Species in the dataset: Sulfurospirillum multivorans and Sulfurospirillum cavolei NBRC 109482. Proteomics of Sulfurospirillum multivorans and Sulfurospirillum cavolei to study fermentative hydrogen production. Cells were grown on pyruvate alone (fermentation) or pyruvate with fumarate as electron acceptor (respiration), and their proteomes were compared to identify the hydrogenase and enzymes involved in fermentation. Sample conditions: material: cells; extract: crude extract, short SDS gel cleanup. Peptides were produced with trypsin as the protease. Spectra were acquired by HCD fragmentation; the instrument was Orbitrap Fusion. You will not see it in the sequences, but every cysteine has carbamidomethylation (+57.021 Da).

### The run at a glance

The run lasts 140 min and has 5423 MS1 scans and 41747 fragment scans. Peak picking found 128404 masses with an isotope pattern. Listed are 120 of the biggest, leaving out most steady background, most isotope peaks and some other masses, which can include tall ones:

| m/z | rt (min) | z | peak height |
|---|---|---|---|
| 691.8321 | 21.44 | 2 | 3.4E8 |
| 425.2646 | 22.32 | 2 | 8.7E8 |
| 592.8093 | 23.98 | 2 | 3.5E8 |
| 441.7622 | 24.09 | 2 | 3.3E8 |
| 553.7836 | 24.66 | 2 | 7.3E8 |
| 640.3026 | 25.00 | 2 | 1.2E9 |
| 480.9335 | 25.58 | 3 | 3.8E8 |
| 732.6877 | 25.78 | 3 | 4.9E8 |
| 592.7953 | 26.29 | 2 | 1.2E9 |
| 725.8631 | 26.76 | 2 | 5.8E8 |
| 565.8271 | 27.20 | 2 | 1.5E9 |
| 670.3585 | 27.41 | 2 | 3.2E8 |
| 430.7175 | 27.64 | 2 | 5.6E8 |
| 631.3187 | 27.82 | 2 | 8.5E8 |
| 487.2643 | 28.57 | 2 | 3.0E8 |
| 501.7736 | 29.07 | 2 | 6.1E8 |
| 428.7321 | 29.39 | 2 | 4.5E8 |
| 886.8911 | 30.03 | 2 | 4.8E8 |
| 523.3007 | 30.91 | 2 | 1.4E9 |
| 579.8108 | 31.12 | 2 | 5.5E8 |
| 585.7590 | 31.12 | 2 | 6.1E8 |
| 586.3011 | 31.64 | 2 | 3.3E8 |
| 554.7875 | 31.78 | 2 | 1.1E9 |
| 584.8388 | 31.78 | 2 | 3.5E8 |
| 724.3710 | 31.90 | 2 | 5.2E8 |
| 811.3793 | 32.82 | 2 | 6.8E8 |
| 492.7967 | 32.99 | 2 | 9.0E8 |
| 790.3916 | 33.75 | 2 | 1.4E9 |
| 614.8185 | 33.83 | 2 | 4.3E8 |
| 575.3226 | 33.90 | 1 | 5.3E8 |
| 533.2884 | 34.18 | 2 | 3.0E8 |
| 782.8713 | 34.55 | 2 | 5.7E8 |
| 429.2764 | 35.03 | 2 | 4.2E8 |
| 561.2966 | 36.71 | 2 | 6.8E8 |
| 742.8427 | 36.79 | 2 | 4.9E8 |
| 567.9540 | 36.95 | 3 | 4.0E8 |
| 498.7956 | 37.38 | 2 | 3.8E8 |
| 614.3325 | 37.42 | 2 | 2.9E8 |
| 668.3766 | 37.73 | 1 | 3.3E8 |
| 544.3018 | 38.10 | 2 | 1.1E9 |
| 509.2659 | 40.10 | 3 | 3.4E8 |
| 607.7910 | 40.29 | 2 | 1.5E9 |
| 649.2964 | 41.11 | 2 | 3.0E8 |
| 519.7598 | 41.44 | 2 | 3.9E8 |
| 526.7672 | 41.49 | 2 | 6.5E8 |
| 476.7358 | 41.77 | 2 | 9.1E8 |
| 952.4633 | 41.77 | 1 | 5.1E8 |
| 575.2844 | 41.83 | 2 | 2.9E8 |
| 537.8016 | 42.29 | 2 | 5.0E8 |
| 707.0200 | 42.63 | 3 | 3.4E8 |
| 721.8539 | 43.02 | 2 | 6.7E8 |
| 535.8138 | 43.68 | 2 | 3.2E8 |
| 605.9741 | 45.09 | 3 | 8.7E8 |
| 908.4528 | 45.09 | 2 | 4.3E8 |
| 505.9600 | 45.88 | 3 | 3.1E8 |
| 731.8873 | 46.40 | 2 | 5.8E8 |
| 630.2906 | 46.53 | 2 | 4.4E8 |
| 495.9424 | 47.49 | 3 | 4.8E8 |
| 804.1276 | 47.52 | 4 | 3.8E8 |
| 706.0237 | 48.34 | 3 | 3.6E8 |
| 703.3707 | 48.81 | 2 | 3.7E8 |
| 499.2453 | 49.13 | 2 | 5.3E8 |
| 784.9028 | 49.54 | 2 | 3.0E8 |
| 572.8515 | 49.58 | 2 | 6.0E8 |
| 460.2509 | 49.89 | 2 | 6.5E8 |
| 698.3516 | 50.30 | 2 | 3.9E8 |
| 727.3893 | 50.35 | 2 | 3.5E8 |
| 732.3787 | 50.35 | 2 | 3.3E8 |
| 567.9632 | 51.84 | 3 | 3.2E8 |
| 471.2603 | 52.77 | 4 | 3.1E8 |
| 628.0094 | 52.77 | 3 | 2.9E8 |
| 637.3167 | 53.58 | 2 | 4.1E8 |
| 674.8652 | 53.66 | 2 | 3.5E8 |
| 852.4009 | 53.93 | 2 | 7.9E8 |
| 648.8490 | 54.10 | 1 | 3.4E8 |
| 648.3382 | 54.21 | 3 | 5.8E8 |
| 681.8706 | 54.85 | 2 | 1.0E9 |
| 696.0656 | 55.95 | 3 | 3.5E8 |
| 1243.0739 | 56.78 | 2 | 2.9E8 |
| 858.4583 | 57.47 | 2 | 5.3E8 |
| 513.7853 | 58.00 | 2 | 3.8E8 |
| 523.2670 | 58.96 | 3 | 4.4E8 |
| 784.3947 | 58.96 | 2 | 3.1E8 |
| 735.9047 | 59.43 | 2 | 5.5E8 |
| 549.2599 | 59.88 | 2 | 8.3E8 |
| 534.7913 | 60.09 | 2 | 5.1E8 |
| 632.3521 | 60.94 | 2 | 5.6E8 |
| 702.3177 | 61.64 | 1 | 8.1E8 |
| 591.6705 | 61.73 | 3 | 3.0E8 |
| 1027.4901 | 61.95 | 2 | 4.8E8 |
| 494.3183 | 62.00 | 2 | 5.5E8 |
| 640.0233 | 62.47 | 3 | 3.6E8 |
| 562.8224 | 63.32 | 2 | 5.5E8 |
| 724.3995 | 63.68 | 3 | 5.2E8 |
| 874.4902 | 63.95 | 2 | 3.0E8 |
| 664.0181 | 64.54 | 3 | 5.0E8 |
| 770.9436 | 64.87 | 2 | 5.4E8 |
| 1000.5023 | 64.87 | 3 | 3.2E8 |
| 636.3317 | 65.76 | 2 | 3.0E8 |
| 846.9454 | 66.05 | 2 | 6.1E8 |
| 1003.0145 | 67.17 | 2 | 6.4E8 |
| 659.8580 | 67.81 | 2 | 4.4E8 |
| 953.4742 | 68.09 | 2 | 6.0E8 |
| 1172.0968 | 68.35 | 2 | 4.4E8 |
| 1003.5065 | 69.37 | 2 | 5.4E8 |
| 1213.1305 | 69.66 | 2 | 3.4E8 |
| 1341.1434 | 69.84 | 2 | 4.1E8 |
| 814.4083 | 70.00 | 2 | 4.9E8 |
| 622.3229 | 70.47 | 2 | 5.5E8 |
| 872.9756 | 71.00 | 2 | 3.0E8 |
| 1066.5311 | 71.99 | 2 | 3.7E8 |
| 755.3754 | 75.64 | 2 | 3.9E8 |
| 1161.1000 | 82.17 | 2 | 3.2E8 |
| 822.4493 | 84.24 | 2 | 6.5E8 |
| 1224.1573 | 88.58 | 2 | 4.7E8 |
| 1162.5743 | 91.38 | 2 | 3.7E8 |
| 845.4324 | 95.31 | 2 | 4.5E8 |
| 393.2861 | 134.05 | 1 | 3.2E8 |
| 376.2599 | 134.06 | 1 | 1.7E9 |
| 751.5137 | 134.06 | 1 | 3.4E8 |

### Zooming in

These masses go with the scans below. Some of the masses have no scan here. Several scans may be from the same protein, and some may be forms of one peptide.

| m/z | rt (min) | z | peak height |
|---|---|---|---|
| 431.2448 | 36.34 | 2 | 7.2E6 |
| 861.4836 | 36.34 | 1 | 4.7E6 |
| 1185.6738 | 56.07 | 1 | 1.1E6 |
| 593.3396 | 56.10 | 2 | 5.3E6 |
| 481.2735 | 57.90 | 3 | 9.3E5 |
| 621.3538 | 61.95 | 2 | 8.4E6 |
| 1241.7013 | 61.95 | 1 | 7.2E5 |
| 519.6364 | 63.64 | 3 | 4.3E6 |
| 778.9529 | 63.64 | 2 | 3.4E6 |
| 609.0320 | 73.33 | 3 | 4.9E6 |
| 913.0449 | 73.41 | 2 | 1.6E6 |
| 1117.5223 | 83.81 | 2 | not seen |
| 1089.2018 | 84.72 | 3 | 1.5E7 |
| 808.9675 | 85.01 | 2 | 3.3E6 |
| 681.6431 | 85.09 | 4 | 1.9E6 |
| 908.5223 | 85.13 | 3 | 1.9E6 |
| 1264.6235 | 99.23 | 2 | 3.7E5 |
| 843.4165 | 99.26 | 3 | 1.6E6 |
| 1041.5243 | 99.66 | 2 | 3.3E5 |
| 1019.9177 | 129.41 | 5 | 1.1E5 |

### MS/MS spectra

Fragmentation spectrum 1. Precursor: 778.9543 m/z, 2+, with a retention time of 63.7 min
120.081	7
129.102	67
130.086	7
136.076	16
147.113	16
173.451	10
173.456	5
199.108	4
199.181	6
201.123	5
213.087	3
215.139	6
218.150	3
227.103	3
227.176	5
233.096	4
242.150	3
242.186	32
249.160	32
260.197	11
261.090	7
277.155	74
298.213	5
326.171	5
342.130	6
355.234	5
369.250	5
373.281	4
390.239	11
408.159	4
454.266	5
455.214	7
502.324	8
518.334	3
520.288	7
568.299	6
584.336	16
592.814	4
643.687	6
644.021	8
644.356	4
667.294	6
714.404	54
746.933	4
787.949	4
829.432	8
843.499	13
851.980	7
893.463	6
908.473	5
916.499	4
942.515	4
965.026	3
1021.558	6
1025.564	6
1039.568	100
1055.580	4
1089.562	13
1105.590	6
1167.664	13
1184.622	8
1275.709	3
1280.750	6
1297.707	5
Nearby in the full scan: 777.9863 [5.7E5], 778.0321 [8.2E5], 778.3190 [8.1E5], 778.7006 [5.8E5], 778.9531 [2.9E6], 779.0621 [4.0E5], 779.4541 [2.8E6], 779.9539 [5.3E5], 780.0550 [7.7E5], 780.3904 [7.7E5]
Labelled peaks:
147.113: y1 +K
260.197: y2 +L
373.281: y3 +L
502.324: y4 +E
714.404: y6 +PD
829.432: y7 +D
942.515: y8 +I
1039.568: y9 +P
520.288: y9++
1167.664: y10 +K
584.336: y10++
1280.750: y11 +I
277.155: b2 +YL
390.239: b3 +I
518.334: b4 +K
843.499: b7 +PID
1055.580: b9 +PD
1184.622: b10 +E
592.814: b10++
1297.707: b11 +L
129.102: y1-H2O
130.086: y1-NH3
242.186: y2-H2O
1021.558: y9-H2O
249.160: a2
199.181: internal LI-CO
213.087: internal DP
227.176: internal LI
326.171: internal PID
342.130: internal PDE
454.266: internal KPID
455.214: internal PDEL
568.299: internal PDELL
667.294: internal PIDPDE
136.076: imm Y
What it could be:
1) YLIKPIDPDELLK	very strong, 99%
Protein: Two-component response regulator (SMUL_2656, A0AA86AQE9)

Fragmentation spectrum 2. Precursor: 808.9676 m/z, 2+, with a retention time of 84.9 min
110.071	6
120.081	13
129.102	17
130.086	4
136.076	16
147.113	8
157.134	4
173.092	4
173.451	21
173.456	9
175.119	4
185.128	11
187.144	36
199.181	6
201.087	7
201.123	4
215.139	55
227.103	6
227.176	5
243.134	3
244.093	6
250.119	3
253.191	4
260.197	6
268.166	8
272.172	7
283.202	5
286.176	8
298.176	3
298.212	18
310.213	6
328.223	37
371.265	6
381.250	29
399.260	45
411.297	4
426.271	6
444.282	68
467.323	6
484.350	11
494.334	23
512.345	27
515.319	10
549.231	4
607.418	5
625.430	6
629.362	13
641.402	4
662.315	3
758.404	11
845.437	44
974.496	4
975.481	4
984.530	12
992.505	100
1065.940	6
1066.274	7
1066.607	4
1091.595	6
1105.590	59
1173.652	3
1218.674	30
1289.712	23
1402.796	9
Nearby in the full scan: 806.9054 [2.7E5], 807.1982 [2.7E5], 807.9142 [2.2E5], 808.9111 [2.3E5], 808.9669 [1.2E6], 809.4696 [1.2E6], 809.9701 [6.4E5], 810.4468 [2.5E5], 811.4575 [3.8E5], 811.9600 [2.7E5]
Labelled peaks:
147.113: y1 +K
260.197: y2 +L
444.282: y4 +PS
515.319: y5 +A
629.362: y6 +N
758.404: y7 +E
845.437: y8 +S
992.505: y9 +F
1105.590: y10 +I
1218.674: y11 +L
1289.712: y12 +A
1402.796: y13 +L
215.139: b2 +TL
328.223: b3 +L
399.260: b4 +A
512.345: b5 +L
625.430: b6 +I
1173.652: b11
129.102: y1-H2O
130.086: y1-NH3
426.271: y4-H2O
974.496: y9-H2O
975.481: y9-NH3
310.213: b3-H2O
381.250: b4-H2O
494.334: b5-H2O
607.418: b6-H2O
187.144: a2
371.265: a4
484.350: a5
157.134: internal LA-CO
185.128: internal LA
199.181: internal LL-CO
201.123: internal SL
227.176: internal LL
244.093: internal EN
298.176: internal PSL
298.212: internal LLA
411.297: internal LLAL
120.081: imm F
What it could be:
1) TLLALIFSENAPSLK	very strong, 99%
Protein: N-acetyltransferase (SMUL_1438, A0AA86ALK3)

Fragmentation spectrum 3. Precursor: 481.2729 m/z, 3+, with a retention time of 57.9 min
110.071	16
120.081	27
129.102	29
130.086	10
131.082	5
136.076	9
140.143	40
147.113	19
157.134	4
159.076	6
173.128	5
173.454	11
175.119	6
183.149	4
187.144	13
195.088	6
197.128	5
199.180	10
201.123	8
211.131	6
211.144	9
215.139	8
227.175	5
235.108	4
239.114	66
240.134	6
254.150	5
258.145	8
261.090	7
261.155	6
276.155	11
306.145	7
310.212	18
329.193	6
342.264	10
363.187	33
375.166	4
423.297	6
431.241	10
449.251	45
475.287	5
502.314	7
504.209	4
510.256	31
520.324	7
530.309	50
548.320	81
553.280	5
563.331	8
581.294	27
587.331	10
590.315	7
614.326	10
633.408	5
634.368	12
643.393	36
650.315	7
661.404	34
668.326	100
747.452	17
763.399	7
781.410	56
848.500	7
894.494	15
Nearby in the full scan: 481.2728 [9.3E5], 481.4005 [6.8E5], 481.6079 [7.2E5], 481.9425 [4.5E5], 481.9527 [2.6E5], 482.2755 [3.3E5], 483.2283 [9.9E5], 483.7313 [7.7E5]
Labelled peaks:
147.113: y1 +K
276.155: y2 +E
363.187: y3 +S
510.256: y4 +F
581.294: y5 +A
668.326: y6 +S
781.410: y7 +L
894.494: y8 +I
239.114: b2 +HT
449.251: b4 +PI
548.320: b5 +V
661.404: b6 +I
129.102: y1-H2O
130.086: y1-NH3
258.145: y2-H2O
650.315: y6-H2O
763.399: y7-H2O
431.241: b4-H2O
530.309: b5-H2O
643.393: b6-H2O
520.324: a5
633.408: a6
131.082: internal SA-CO
159.076: internal SA
173.128: internal LS-CO
183.149: internal PI-CO
199.180: internal IL-CO
201.123: internal LS
211.144: internal PI
227.175: internal IL
235.108: internal FS
306.145: internal SAF
310.212: internal PIV
423.297: internal PIVI
110.071: imm H
120.081: imm F
What it could be:
1) HTPIVILSAFSEK	very strong, 99%
Protein: Two-component response regulator (SMUL_2656, A0AA86AQE9)

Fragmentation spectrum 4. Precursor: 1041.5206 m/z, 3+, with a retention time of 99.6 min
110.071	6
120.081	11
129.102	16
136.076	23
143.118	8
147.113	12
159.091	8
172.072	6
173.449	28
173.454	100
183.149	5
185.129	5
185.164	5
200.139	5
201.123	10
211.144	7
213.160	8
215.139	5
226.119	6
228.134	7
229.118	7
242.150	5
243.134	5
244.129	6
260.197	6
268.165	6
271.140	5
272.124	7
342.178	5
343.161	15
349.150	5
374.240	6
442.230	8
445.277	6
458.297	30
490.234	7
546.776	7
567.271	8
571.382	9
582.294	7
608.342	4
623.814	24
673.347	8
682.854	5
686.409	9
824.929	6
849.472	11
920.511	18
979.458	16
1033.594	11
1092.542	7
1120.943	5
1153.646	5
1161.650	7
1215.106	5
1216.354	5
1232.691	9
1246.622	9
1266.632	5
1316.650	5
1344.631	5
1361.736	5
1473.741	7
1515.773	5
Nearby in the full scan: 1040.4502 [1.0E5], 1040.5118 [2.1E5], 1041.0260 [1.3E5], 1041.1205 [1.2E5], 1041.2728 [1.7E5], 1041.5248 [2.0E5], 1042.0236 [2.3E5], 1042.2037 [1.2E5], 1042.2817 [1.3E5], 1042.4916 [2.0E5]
Labelled peaks: -
What it could be: unidentified

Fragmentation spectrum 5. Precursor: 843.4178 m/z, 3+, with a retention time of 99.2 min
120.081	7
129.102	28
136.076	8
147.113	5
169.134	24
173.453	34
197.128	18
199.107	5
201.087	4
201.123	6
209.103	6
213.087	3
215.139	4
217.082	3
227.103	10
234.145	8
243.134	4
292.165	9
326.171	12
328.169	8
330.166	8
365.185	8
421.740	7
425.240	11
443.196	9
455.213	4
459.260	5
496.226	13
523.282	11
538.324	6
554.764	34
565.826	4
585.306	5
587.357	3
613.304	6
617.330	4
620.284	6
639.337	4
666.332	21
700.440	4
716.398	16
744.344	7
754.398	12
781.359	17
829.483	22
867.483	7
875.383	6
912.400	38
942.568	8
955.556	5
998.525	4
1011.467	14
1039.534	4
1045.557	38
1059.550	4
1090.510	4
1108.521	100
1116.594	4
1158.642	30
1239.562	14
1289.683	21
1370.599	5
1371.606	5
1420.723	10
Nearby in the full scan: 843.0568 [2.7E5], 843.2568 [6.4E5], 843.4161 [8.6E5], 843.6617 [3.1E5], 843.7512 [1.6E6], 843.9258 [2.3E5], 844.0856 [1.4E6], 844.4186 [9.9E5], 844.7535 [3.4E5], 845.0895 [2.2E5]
Labelled peaks:
147.113: y1 +K
234.145: y2 +S
365.185: y3 +M
496.226: y4 +M
666.332: y6 +GL
781.359: y7 +D
912.400: y8 +M
1011.467: y9 +V
1108.521: y10 +P
554.764: y10++
1239.562: y11 +M
620.284: y11++
1370.599: y12 +M
292.165: b2 +YK
617.330: b5 +PDI
716.398: b6 +V
829.483: b7 +I
1045.557: b9 +TD
523.282: b9++
1158.642: b10 +I
1289.683: b11 +M
1420.723: b12 +M
129.102: y1-H2O
1090.510: y10-H2O
169.134: internal PV-CO
197.128: internal PV
213.087: internal PD
215.139: internal IT
217.082: internal TD
326.171: internal PDI
328.169: internal MPV
330.166: internal ITD
425.240: internal PDIV
443.196: internal PVMD
538.324: internal PDIVI
613.304: internal PVMDGL
136.076: imm Y
1371.606: y12 isotope
What it could be:
1) YKPDIVITDIMMPVMDGLMMSK	very strong, 99%
Protein: Two-component response regulator (SMUL_2656, A0AA86AQE9)

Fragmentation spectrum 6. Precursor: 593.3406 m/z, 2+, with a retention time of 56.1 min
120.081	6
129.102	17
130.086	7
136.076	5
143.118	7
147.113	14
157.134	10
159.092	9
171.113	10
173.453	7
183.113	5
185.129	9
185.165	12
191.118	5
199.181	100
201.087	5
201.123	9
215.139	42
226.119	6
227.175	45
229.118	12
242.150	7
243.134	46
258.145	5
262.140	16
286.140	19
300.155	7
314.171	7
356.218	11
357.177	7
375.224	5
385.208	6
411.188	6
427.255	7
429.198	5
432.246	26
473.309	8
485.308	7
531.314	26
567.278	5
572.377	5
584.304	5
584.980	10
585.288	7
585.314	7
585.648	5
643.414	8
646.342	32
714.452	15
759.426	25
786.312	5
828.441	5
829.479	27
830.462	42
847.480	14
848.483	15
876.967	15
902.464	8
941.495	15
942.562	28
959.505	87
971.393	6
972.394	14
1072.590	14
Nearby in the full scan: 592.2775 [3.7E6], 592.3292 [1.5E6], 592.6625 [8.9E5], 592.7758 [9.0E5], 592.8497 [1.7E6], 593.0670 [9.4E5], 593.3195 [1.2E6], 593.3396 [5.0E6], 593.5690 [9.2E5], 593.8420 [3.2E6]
Labelled peaks:
147.113: y1 +K
262.140: y2 +D
375.224: y3 +I
432.246: y4 +G
531.314: y5 +V
646.342: y6 +D
759.426: y7 +I
830.462: y8 +A
959.505: y9 +E
1072.590: y10 +L
227.175: b2 +LL
356.218: b3 +E
427.255: b4 +A
129.102: y1-H2O
130.086: y1-NH3
941.495: y9-H2O
199.181: a2
143.118: internal GI-CO
157.134: internal AI-CO
171.113: internal GI
185.129: internal AI
201.087: internal EA
201.123: internal ID-CO
215.139: internal LE-CO
229.118: internal ID
243.134: internal LE
286.140: internal GID
300.155: internal AID
314.171: internal LEA
385.208: internal IDVG
429.198: internal EAID
What it could be:
1) LLEAIDVGIDK	very strong, 99%
Protein: Two-component response regulator (SMUL_2656, A0AA86AQE9)

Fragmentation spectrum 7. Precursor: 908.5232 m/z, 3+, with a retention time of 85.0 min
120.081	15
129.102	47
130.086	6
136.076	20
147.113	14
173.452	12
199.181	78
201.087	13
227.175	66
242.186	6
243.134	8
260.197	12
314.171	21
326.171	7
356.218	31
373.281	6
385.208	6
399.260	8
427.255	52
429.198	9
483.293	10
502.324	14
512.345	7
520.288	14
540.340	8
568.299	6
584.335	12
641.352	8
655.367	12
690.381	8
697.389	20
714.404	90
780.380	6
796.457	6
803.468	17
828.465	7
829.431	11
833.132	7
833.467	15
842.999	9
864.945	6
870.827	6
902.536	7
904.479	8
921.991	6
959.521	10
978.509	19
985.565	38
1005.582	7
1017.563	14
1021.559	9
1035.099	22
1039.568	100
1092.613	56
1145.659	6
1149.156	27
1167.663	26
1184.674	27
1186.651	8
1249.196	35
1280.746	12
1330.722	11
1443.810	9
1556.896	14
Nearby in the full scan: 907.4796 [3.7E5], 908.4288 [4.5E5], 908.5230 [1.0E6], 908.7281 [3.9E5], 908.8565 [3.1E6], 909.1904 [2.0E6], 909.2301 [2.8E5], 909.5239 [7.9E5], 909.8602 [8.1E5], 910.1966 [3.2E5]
Against scan 1, the neutral mass is about 1166.65 Da heavier. The peaks in common include scan 1's y1, y2, y3, y4, y6, y7, y9++ and y11. Shifted by that mass: scan 1's b2 to 1443.810 (b13 here), b3 to 1556.896 (b14 here).
Labelled peaks:
147.113: y1 +K
260.197: y2 +L
373.281: y3 +L
502.324: y4 +E
714.404: y6 +PD
829.431: y7 +D
520.288: y9++ +PI
1280.746: y11 +IK
985.565: y17++
1035.099: y18++ +V
1092.613: y19++ +D
1149.156: y20++ +I
1184.674: y21++ +A
1249.196: y22++ +E
833.132: y22+++
870.827: y23+++ +L
227.175: b2 +LL
356.218: b3 +E
427.255: b4 +A
540.340: b5 +I
655.367: b6 +D
1039.568: b10
1167.663: b11 +K
584.335: b11++
1330.722: b12 +Y
1443.810: b13 +L
1556.896: b14 +I
842.999: b15++ +K
1005.582: b18++ +PID
129.102: y1-H2O
130.086: y1-NH3
242.186: y2-H2O
1021.559: b10-H2O
199.181: a2
399.260: a4
512.345: a5
201.087: internal EA
243.134: internal LE
314.171: internal LEA
326.171: internal PID
385.208: internal IDVG
429.198: internal EAID
568.299: internal PDELL
136.076: imm Y
833.467: y22+++ isotope
What it could be:
1) LLEAIDVGIDKYLIKPIDPDELLK	very strong, 99%
Protein: Two-component response regulator (SMUL_2656, A0AA86AQE9)
Likely co-fragmented peptide: GNDGQRPNKVPFSFAILNPSASFGGLYVPENLPK, charge 4, m/z 908.47; its peaks: y6 697.389, y7 796.457, y8 959.521, y11 1186.651

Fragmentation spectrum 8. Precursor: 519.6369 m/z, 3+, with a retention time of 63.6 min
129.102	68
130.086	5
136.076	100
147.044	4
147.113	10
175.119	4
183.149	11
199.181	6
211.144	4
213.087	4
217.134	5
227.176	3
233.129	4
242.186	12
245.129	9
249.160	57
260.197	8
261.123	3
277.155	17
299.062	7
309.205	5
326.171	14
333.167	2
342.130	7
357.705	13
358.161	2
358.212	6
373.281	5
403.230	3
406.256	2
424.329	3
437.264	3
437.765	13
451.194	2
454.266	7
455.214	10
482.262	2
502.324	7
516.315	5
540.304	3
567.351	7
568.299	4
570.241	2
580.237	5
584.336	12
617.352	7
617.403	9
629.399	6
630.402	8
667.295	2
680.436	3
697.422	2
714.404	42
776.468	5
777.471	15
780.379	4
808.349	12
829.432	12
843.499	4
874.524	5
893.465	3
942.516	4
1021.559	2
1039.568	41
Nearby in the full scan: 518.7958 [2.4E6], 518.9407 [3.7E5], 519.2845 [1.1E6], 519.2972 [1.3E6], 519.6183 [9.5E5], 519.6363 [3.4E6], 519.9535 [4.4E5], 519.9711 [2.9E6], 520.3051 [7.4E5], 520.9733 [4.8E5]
Same neutral mass as scan 1, in a different charge state and at about the same time. Shared peaks include that scan's y2, y3, y4, y6, y7, y8, y9 and y10++.
Labelled peaks:
147.113: y1 +K
260.197: y2 +L
373.281: y3 +L
502.324: y4 +E
617.352: y5 +D
714.404: y6 +P
357.705: y6++
829.432: y7 +D
942.516: y8 +I
1039.568: y9 +P
584.336: y10++ +K
697.422: y12++ +LI
277.155: b2 +YL
843.499: b7
129.102: y1-H2O
130.086: y1-NH3
242.186: y2-H2O
1021.559: y9-H2O
249.160: a2
183.149: internal PI-CO
199.181: internal LI-CO
211.144: internal PI
213.087: internal DP
227.176: internal LI
326.171: internal PID
342.130: internal PDE
358.161: internal DEL
454.266: internal KPID
455.214: internal PDEL
568.299: internal PDELL
667.295: internal PIDPDE
136.076: imm Y
What it could be:
1) YLIKPIDPDELLK	very strong, 99%
Protein: Two-component response regulator (SMUL_2656, A0AA86AQE9)

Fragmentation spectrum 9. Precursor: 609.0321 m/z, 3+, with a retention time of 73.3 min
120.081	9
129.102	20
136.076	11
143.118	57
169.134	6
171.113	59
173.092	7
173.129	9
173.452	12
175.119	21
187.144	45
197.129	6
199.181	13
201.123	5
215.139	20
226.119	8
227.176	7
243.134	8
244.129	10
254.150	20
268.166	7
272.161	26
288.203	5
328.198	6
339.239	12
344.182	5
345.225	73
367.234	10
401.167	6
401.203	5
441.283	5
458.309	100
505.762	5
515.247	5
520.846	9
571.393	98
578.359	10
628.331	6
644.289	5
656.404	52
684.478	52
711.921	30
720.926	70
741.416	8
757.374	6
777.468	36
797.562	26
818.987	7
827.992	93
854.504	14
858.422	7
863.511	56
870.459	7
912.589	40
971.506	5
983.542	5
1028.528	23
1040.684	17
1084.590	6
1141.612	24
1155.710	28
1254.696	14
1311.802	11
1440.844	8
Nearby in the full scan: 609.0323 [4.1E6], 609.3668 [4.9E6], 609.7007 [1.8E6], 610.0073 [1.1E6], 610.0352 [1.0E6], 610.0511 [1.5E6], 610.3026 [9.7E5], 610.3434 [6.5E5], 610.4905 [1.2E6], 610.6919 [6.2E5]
Labelled peaks:
175.119: y1 +R
288.203: y2 +L
345.225: y3 +G
458.309: y4 +L
571.393: y5 +I
684.478: y6 +L
797.562: y7 +L
912.589: y8 +D
1040.684: y9 +K
520.846: y9++
1155.710: y10 +D
578.359: y10++
1311.802: y12 +GV
656.404: y12++
1440.844: y13 +E
720.926: y13++
777.468: y14++ +I
827.992: y15++ +T
863.511: y16++ +A
171.113: b2 +VA
272.161: b3 +T
1028.528: b10
1141.612: b11 +L
1254.696: b12 +L
328.198: y3-NH3
441.283: y4-NH3
711.921: y13-H2O++
818.987: y15-H2O++
854.504: y16-H2O++
254.150: b3-H2O
367.234: b4-H2O
505.762: b10-H2O++
143.118: a2
173.092: internal AT
187.144: internal TI-CO
197.129: internal TI-H2O
199.181: internal LL-CO
215.139: internal TI
227.176: internal LL
243.134: internal IE
244.129: internal DK
344.182: internal TIE
401.167: internal EGVD
401.203: internal TIEG
What it could be:
1) VATIEGVDKDLLILGLR	very strong, 99%
Protein: N-acetyltransferase (SMUL_1438, A0AA86ALK3)

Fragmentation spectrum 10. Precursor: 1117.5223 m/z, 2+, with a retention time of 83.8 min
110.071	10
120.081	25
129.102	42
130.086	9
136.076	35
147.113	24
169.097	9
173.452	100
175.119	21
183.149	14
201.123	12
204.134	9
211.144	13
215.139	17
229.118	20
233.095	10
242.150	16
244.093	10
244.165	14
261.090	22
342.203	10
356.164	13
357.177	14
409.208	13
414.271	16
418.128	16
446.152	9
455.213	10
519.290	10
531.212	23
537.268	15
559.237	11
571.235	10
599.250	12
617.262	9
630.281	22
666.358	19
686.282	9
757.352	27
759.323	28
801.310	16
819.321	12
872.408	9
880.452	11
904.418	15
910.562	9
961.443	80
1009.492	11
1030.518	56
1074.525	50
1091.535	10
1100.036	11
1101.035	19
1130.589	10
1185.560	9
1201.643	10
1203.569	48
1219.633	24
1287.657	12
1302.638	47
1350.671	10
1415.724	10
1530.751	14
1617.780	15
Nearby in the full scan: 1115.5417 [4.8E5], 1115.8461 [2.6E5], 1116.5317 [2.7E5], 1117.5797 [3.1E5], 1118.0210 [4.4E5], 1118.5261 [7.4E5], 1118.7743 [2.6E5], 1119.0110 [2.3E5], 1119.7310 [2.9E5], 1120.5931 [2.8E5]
Labelled peaks:
147.113: y1 +K
409.208: y3 +FD
537.268: y4 +Q
757.352: y6 +GY
904.418: y7 +F
961.443: y8 +G
1074.525: y9 +L
1203.569: y10 +E
1302.638: y11 +V
1415.724: y12 +I
1530.751: y13 +D
1617.780: y14 +S
261.090: b2 +EM
617.262: b5 +LDQ
819.321: b7 +SD
129.102: y1-H2O
130.086: y1-NH3
1185.560: y10-H2O
356.164: b3-H2O
599.250: b5-H2O
686.282: b6-H2O
801.310: b7-H2O
233.095: a2
201.123: internal LD-CO
229.118: internal LD
244.093: internal DQ
342.203: internal IVE
357.177: internal LDQ
446.152: internal DQSD
120.081: imm F
136.076: imm Y
What it could be:
1) EMLDQSDIVELGFGYQFDK	very strong, 99%
Protein: Two-component response regulator (SMUL_2656, A0AA86AQE9)

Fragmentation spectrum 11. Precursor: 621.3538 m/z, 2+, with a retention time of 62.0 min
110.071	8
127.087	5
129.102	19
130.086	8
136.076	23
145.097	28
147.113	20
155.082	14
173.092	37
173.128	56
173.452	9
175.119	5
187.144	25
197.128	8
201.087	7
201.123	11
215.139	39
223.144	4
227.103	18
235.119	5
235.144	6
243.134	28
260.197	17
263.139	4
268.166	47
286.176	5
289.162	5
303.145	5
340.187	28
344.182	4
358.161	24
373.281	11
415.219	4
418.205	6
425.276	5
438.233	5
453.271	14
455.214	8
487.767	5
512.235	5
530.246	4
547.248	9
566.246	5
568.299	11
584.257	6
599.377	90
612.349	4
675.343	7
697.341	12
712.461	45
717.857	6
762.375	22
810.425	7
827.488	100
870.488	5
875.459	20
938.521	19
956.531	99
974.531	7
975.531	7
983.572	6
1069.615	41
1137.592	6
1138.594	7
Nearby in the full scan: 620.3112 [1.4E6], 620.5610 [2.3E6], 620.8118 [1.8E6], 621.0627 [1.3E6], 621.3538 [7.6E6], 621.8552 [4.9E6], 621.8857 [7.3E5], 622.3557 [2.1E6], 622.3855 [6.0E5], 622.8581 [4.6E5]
Labelled peaks:
147.113: y1 +K
260.197: y2 +I
373.281: y3 +I
599.377: y5 +PE
712.461: y6 +L
827.488: y7 +D
956.531: y8 +E
1069.615: y9 +L
173.092: b2 +AT
286.176: b3 +L
415.219: b4 +E
530.246: b5 +D
129.102: y1-H2O
130.086: y1-NH3
938.521: y8-H2O
155.082: b2-H2O
268.166: b3-H2O
512.235: b5-H2O
145.097: a2
612.349: parent-H2O++
187.144: internal TL-CO
197.128: internal TL-H2O
215.139: internal TL
227.103: internal PE
243.134: internal LE
340.187: internal LPE
344.182: internal TLE
358.161: internal LED
453.271: internal LPEI
455.214: internal EDLP
What it could be:
1) ATLEDLPEIIK	very strong, 99%
Protein: N-acetyltransferase (SMUL_1438, A0AA86ALK3)
Likely co-fragmented peptide: SITPHTDFEAEIYVLSKEEGGR, charge 4, m/z 620.31; its peaks: y1 175.119, b2 201.123, y3 289.162, y4 418.205, y5 547.248, y6 675.343, y7 762.375, y8 875.459, y9 974.531, y10 1137.592

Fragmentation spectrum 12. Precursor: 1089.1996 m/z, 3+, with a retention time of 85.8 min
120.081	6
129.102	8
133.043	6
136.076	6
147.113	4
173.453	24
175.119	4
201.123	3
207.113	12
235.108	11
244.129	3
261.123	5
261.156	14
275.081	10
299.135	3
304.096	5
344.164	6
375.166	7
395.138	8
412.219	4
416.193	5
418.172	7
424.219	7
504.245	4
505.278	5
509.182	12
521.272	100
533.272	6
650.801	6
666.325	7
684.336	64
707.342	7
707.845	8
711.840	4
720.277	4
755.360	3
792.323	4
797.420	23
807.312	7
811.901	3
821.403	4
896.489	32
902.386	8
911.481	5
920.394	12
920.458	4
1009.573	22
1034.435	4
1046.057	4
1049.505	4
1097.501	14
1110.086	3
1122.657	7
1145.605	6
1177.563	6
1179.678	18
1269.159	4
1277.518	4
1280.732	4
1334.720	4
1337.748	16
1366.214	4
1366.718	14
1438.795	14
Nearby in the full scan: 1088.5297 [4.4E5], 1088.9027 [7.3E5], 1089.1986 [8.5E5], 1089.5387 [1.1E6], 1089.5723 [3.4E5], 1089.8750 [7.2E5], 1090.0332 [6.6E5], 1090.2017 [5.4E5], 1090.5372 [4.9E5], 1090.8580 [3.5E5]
Labelled peaks: -
What it could be: no confident match

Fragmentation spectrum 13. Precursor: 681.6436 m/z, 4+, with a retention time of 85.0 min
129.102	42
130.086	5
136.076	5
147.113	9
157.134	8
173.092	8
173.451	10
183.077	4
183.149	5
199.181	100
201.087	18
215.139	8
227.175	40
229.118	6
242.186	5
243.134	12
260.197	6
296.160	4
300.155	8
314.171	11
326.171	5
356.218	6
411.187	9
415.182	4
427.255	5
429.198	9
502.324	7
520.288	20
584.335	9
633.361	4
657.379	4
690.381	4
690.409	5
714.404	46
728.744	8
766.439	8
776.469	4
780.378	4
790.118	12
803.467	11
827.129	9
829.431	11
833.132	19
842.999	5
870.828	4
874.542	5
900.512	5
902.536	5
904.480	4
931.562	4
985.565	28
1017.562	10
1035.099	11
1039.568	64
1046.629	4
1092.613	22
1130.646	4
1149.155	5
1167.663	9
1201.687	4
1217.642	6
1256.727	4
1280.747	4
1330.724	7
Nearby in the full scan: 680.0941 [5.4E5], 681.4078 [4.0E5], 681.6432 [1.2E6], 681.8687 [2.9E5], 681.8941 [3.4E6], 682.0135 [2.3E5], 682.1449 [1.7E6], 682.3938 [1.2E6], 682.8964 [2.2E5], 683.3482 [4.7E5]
The same neutral mass as scan 7, in a different charge state and at about the same time. Shared peaks include scan 7's y9++, y11, y17++, y18++, y19++, y20++, y22+++ and y23+++.
Labelled peaks:
147.113: y1 +K
260.197: y2 +L
502.324: y4 +EL
714.404: y6 +PD
829.431: y7 +D
520.288: y9++ +PI
1280.747: y11 +IK
900.512: y15++
985.565: y17++ +GI
657.379: y17+++
1035.099: y18++ +V
1092.613: y19++ +D
728.744: y19+++
1149.155: y20++ +I
766.439: y20+++
790.118: y21+++ +A
833.132: y22+++ +E
870.828: y23+++ +L
227.175: b2 +LL
356.218: b3 +E
427.255: b4 +A
1039.568: b10
1167.663: b11 +K
584.335: b11++
1330.724: b12 +Y
842.999: b15++ +LIK
129.102: y1-H2O
130.086: y1-NH3
242.186: y2-H2O
199.181: a2
173.092: internal EA-CO
183.077: internal EA-H2O
201.087: internal EA
215.139: internal LE-CO
229.118: internal ID
243.134: internal LE
296.160: internal LEA-H2O
300.155: internal AID
314.171: internal LEA
326.171: internal PID
429.198: internal EAID
136.076: imm Y
What it could be:
1) LLEAIDVGIDKYLIKPIDPDELLK	very strong, 99%
Protein: Two-component response regulator (SMUL_2656, A0AA86AQE9)

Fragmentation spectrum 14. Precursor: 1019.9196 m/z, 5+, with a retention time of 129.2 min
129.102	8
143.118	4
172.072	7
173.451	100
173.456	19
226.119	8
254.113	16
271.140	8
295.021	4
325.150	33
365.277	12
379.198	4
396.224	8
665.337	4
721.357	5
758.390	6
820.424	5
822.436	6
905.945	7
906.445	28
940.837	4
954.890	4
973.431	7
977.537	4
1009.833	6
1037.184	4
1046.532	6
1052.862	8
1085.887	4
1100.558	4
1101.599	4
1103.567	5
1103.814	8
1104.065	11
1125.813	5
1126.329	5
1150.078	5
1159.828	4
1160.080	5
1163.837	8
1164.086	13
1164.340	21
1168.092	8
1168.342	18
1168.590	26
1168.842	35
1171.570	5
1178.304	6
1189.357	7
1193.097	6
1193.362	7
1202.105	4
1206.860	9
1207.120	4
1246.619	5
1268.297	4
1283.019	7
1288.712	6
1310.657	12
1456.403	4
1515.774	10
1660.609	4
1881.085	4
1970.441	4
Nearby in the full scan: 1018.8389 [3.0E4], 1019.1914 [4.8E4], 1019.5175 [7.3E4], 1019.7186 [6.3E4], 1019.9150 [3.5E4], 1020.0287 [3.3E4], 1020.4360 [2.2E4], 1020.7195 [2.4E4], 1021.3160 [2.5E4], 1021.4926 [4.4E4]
Labelled peaks: -
What it could be: unidentified

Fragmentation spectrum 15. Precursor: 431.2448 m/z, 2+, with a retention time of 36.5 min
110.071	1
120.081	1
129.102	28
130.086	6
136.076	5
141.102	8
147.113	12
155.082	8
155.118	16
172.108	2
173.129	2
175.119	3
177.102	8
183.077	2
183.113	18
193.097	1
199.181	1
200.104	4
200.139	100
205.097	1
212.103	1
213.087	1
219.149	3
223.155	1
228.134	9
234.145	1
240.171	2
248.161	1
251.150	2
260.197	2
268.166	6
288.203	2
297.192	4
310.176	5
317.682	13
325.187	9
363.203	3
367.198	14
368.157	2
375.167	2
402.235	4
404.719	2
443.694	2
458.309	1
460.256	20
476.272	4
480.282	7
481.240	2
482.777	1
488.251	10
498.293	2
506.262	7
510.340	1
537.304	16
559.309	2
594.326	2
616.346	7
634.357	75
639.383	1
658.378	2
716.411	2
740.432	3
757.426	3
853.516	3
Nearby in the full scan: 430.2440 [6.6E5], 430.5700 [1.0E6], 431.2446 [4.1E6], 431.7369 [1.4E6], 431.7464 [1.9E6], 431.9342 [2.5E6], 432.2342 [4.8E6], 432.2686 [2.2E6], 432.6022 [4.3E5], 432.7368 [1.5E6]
Labelled peaks:
147.113: y1 +K
310.176: y2 +Y
367.198: y3 +G
480.282: y4 +L
537.304: y5 +G
634.357: y6 +P
317.682: y6++
228.134: b2 +NI
325.187: b3 +P
129.102: y1-H2O
130.086: y1-NH3
200.139: a2
297.192: a3
155.082: internal PG
268.166: internal IPG
488.251: internal PGLGY
136.076: imm Y
What it could be:
1) NIPGLGYK	very strong, 99%
Protein: Two-component response regulator (SMUL_2656, A0AA86AQE9)
Likely co-fragmented peptide: LKAQLTEHILK, charge 3, m/z 431.93; its peaks: y2 260.197, y4 510.340, y5 639.383, y6 740.432, y7 853.516

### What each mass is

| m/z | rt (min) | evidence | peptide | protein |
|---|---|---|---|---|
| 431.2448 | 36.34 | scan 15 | NIPGLGYK | Two-component response regulator (A0AA86AQE9) |
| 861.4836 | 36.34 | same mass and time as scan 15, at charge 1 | NIPGLGYK | Two-component response regulator (A0AA86AQE9) |
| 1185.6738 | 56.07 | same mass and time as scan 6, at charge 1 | LLEAIDVGIDK | Two-component response regulator (A0AA86AQE9) |
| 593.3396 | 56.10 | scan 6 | LLEAIDVGIDK | Two-component response regulator (A0AA86AQE9) |
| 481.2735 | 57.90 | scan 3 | HTPIVILSAFSEK | Two-component response regulator (A0AA86AQE9) |
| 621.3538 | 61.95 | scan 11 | ATLEDLPEIIK | N-acetyltransferase (A0AA86ALK3) |
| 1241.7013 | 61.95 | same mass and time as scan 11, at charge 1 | ATLEDLPEIIK | N-acetyltransferase (A0AA86ALK3) |
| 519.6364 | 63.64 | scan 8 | YLIKPIDPDELLK | Two-component response regulator (A0AA86AQE9) |
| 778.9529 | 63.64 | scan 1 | YLIKPIDPDELLK | Two-component response regulator (A0AA86AQE9) |
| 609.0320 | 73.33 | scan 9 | VATIEGVDKDLLILGLR | N-acetyltransferase (A0AA86ALK3) |
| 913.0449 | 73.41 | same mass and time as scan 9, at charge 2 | VATIEGVDKDLLILGLR | N-acetyltransferase (A0AA86ALK3) |
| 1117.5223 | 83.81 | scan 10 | EMLDQSDIVELGFGYQFDK | Two-component response regulator (A0AA86AQE9) |
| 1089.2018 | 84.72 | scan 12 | unassigned | - |
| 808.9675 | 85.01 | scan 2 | TLLALIFSENAPSLK | N-acetyltransferase (A0AA86ALK3) |
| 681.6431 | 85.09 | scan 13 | LLEAIDVGIDKYLIKPIDPDELLK | Two-component response regulator (A0AA86AQE9) |
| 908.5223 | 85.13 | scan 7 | LLEAIDVGIDKYLIKPIDPDELLK | Two-component response regulator (A0AA86AQE9) |
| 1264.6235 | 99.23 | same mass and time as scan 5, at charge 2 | YKPDIVITDIMMPVMDGLMMSK | Two-component response regulator (A0AA86AQE9) |
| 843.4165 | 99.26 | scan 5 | YKPDIVITDIMMPVMDGLMMSK | Two-component response regulator (A0AA86AQE9) |
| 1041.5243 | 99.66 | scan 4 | unassigned | - |
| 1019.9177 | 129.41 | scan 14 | unassigned | - |

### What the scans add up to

- Scans 1, 3, 5, 6, 7, 8, 10, 13 and 15: 7 peptides of Two-component response regulator (SMUL_2656, A0AA86AQE9). These scans cover residues 49-70, 78-90, 93-116, 124-142 and 213-220 of its 223 residues.
- Scans 2, 9 and 11: 3 peptides of N-acetyltransferase (SMUL_1438, A0AA86ALK3). These scans cover residues 8-18, 117-131 and 147-163 of its 166 residues.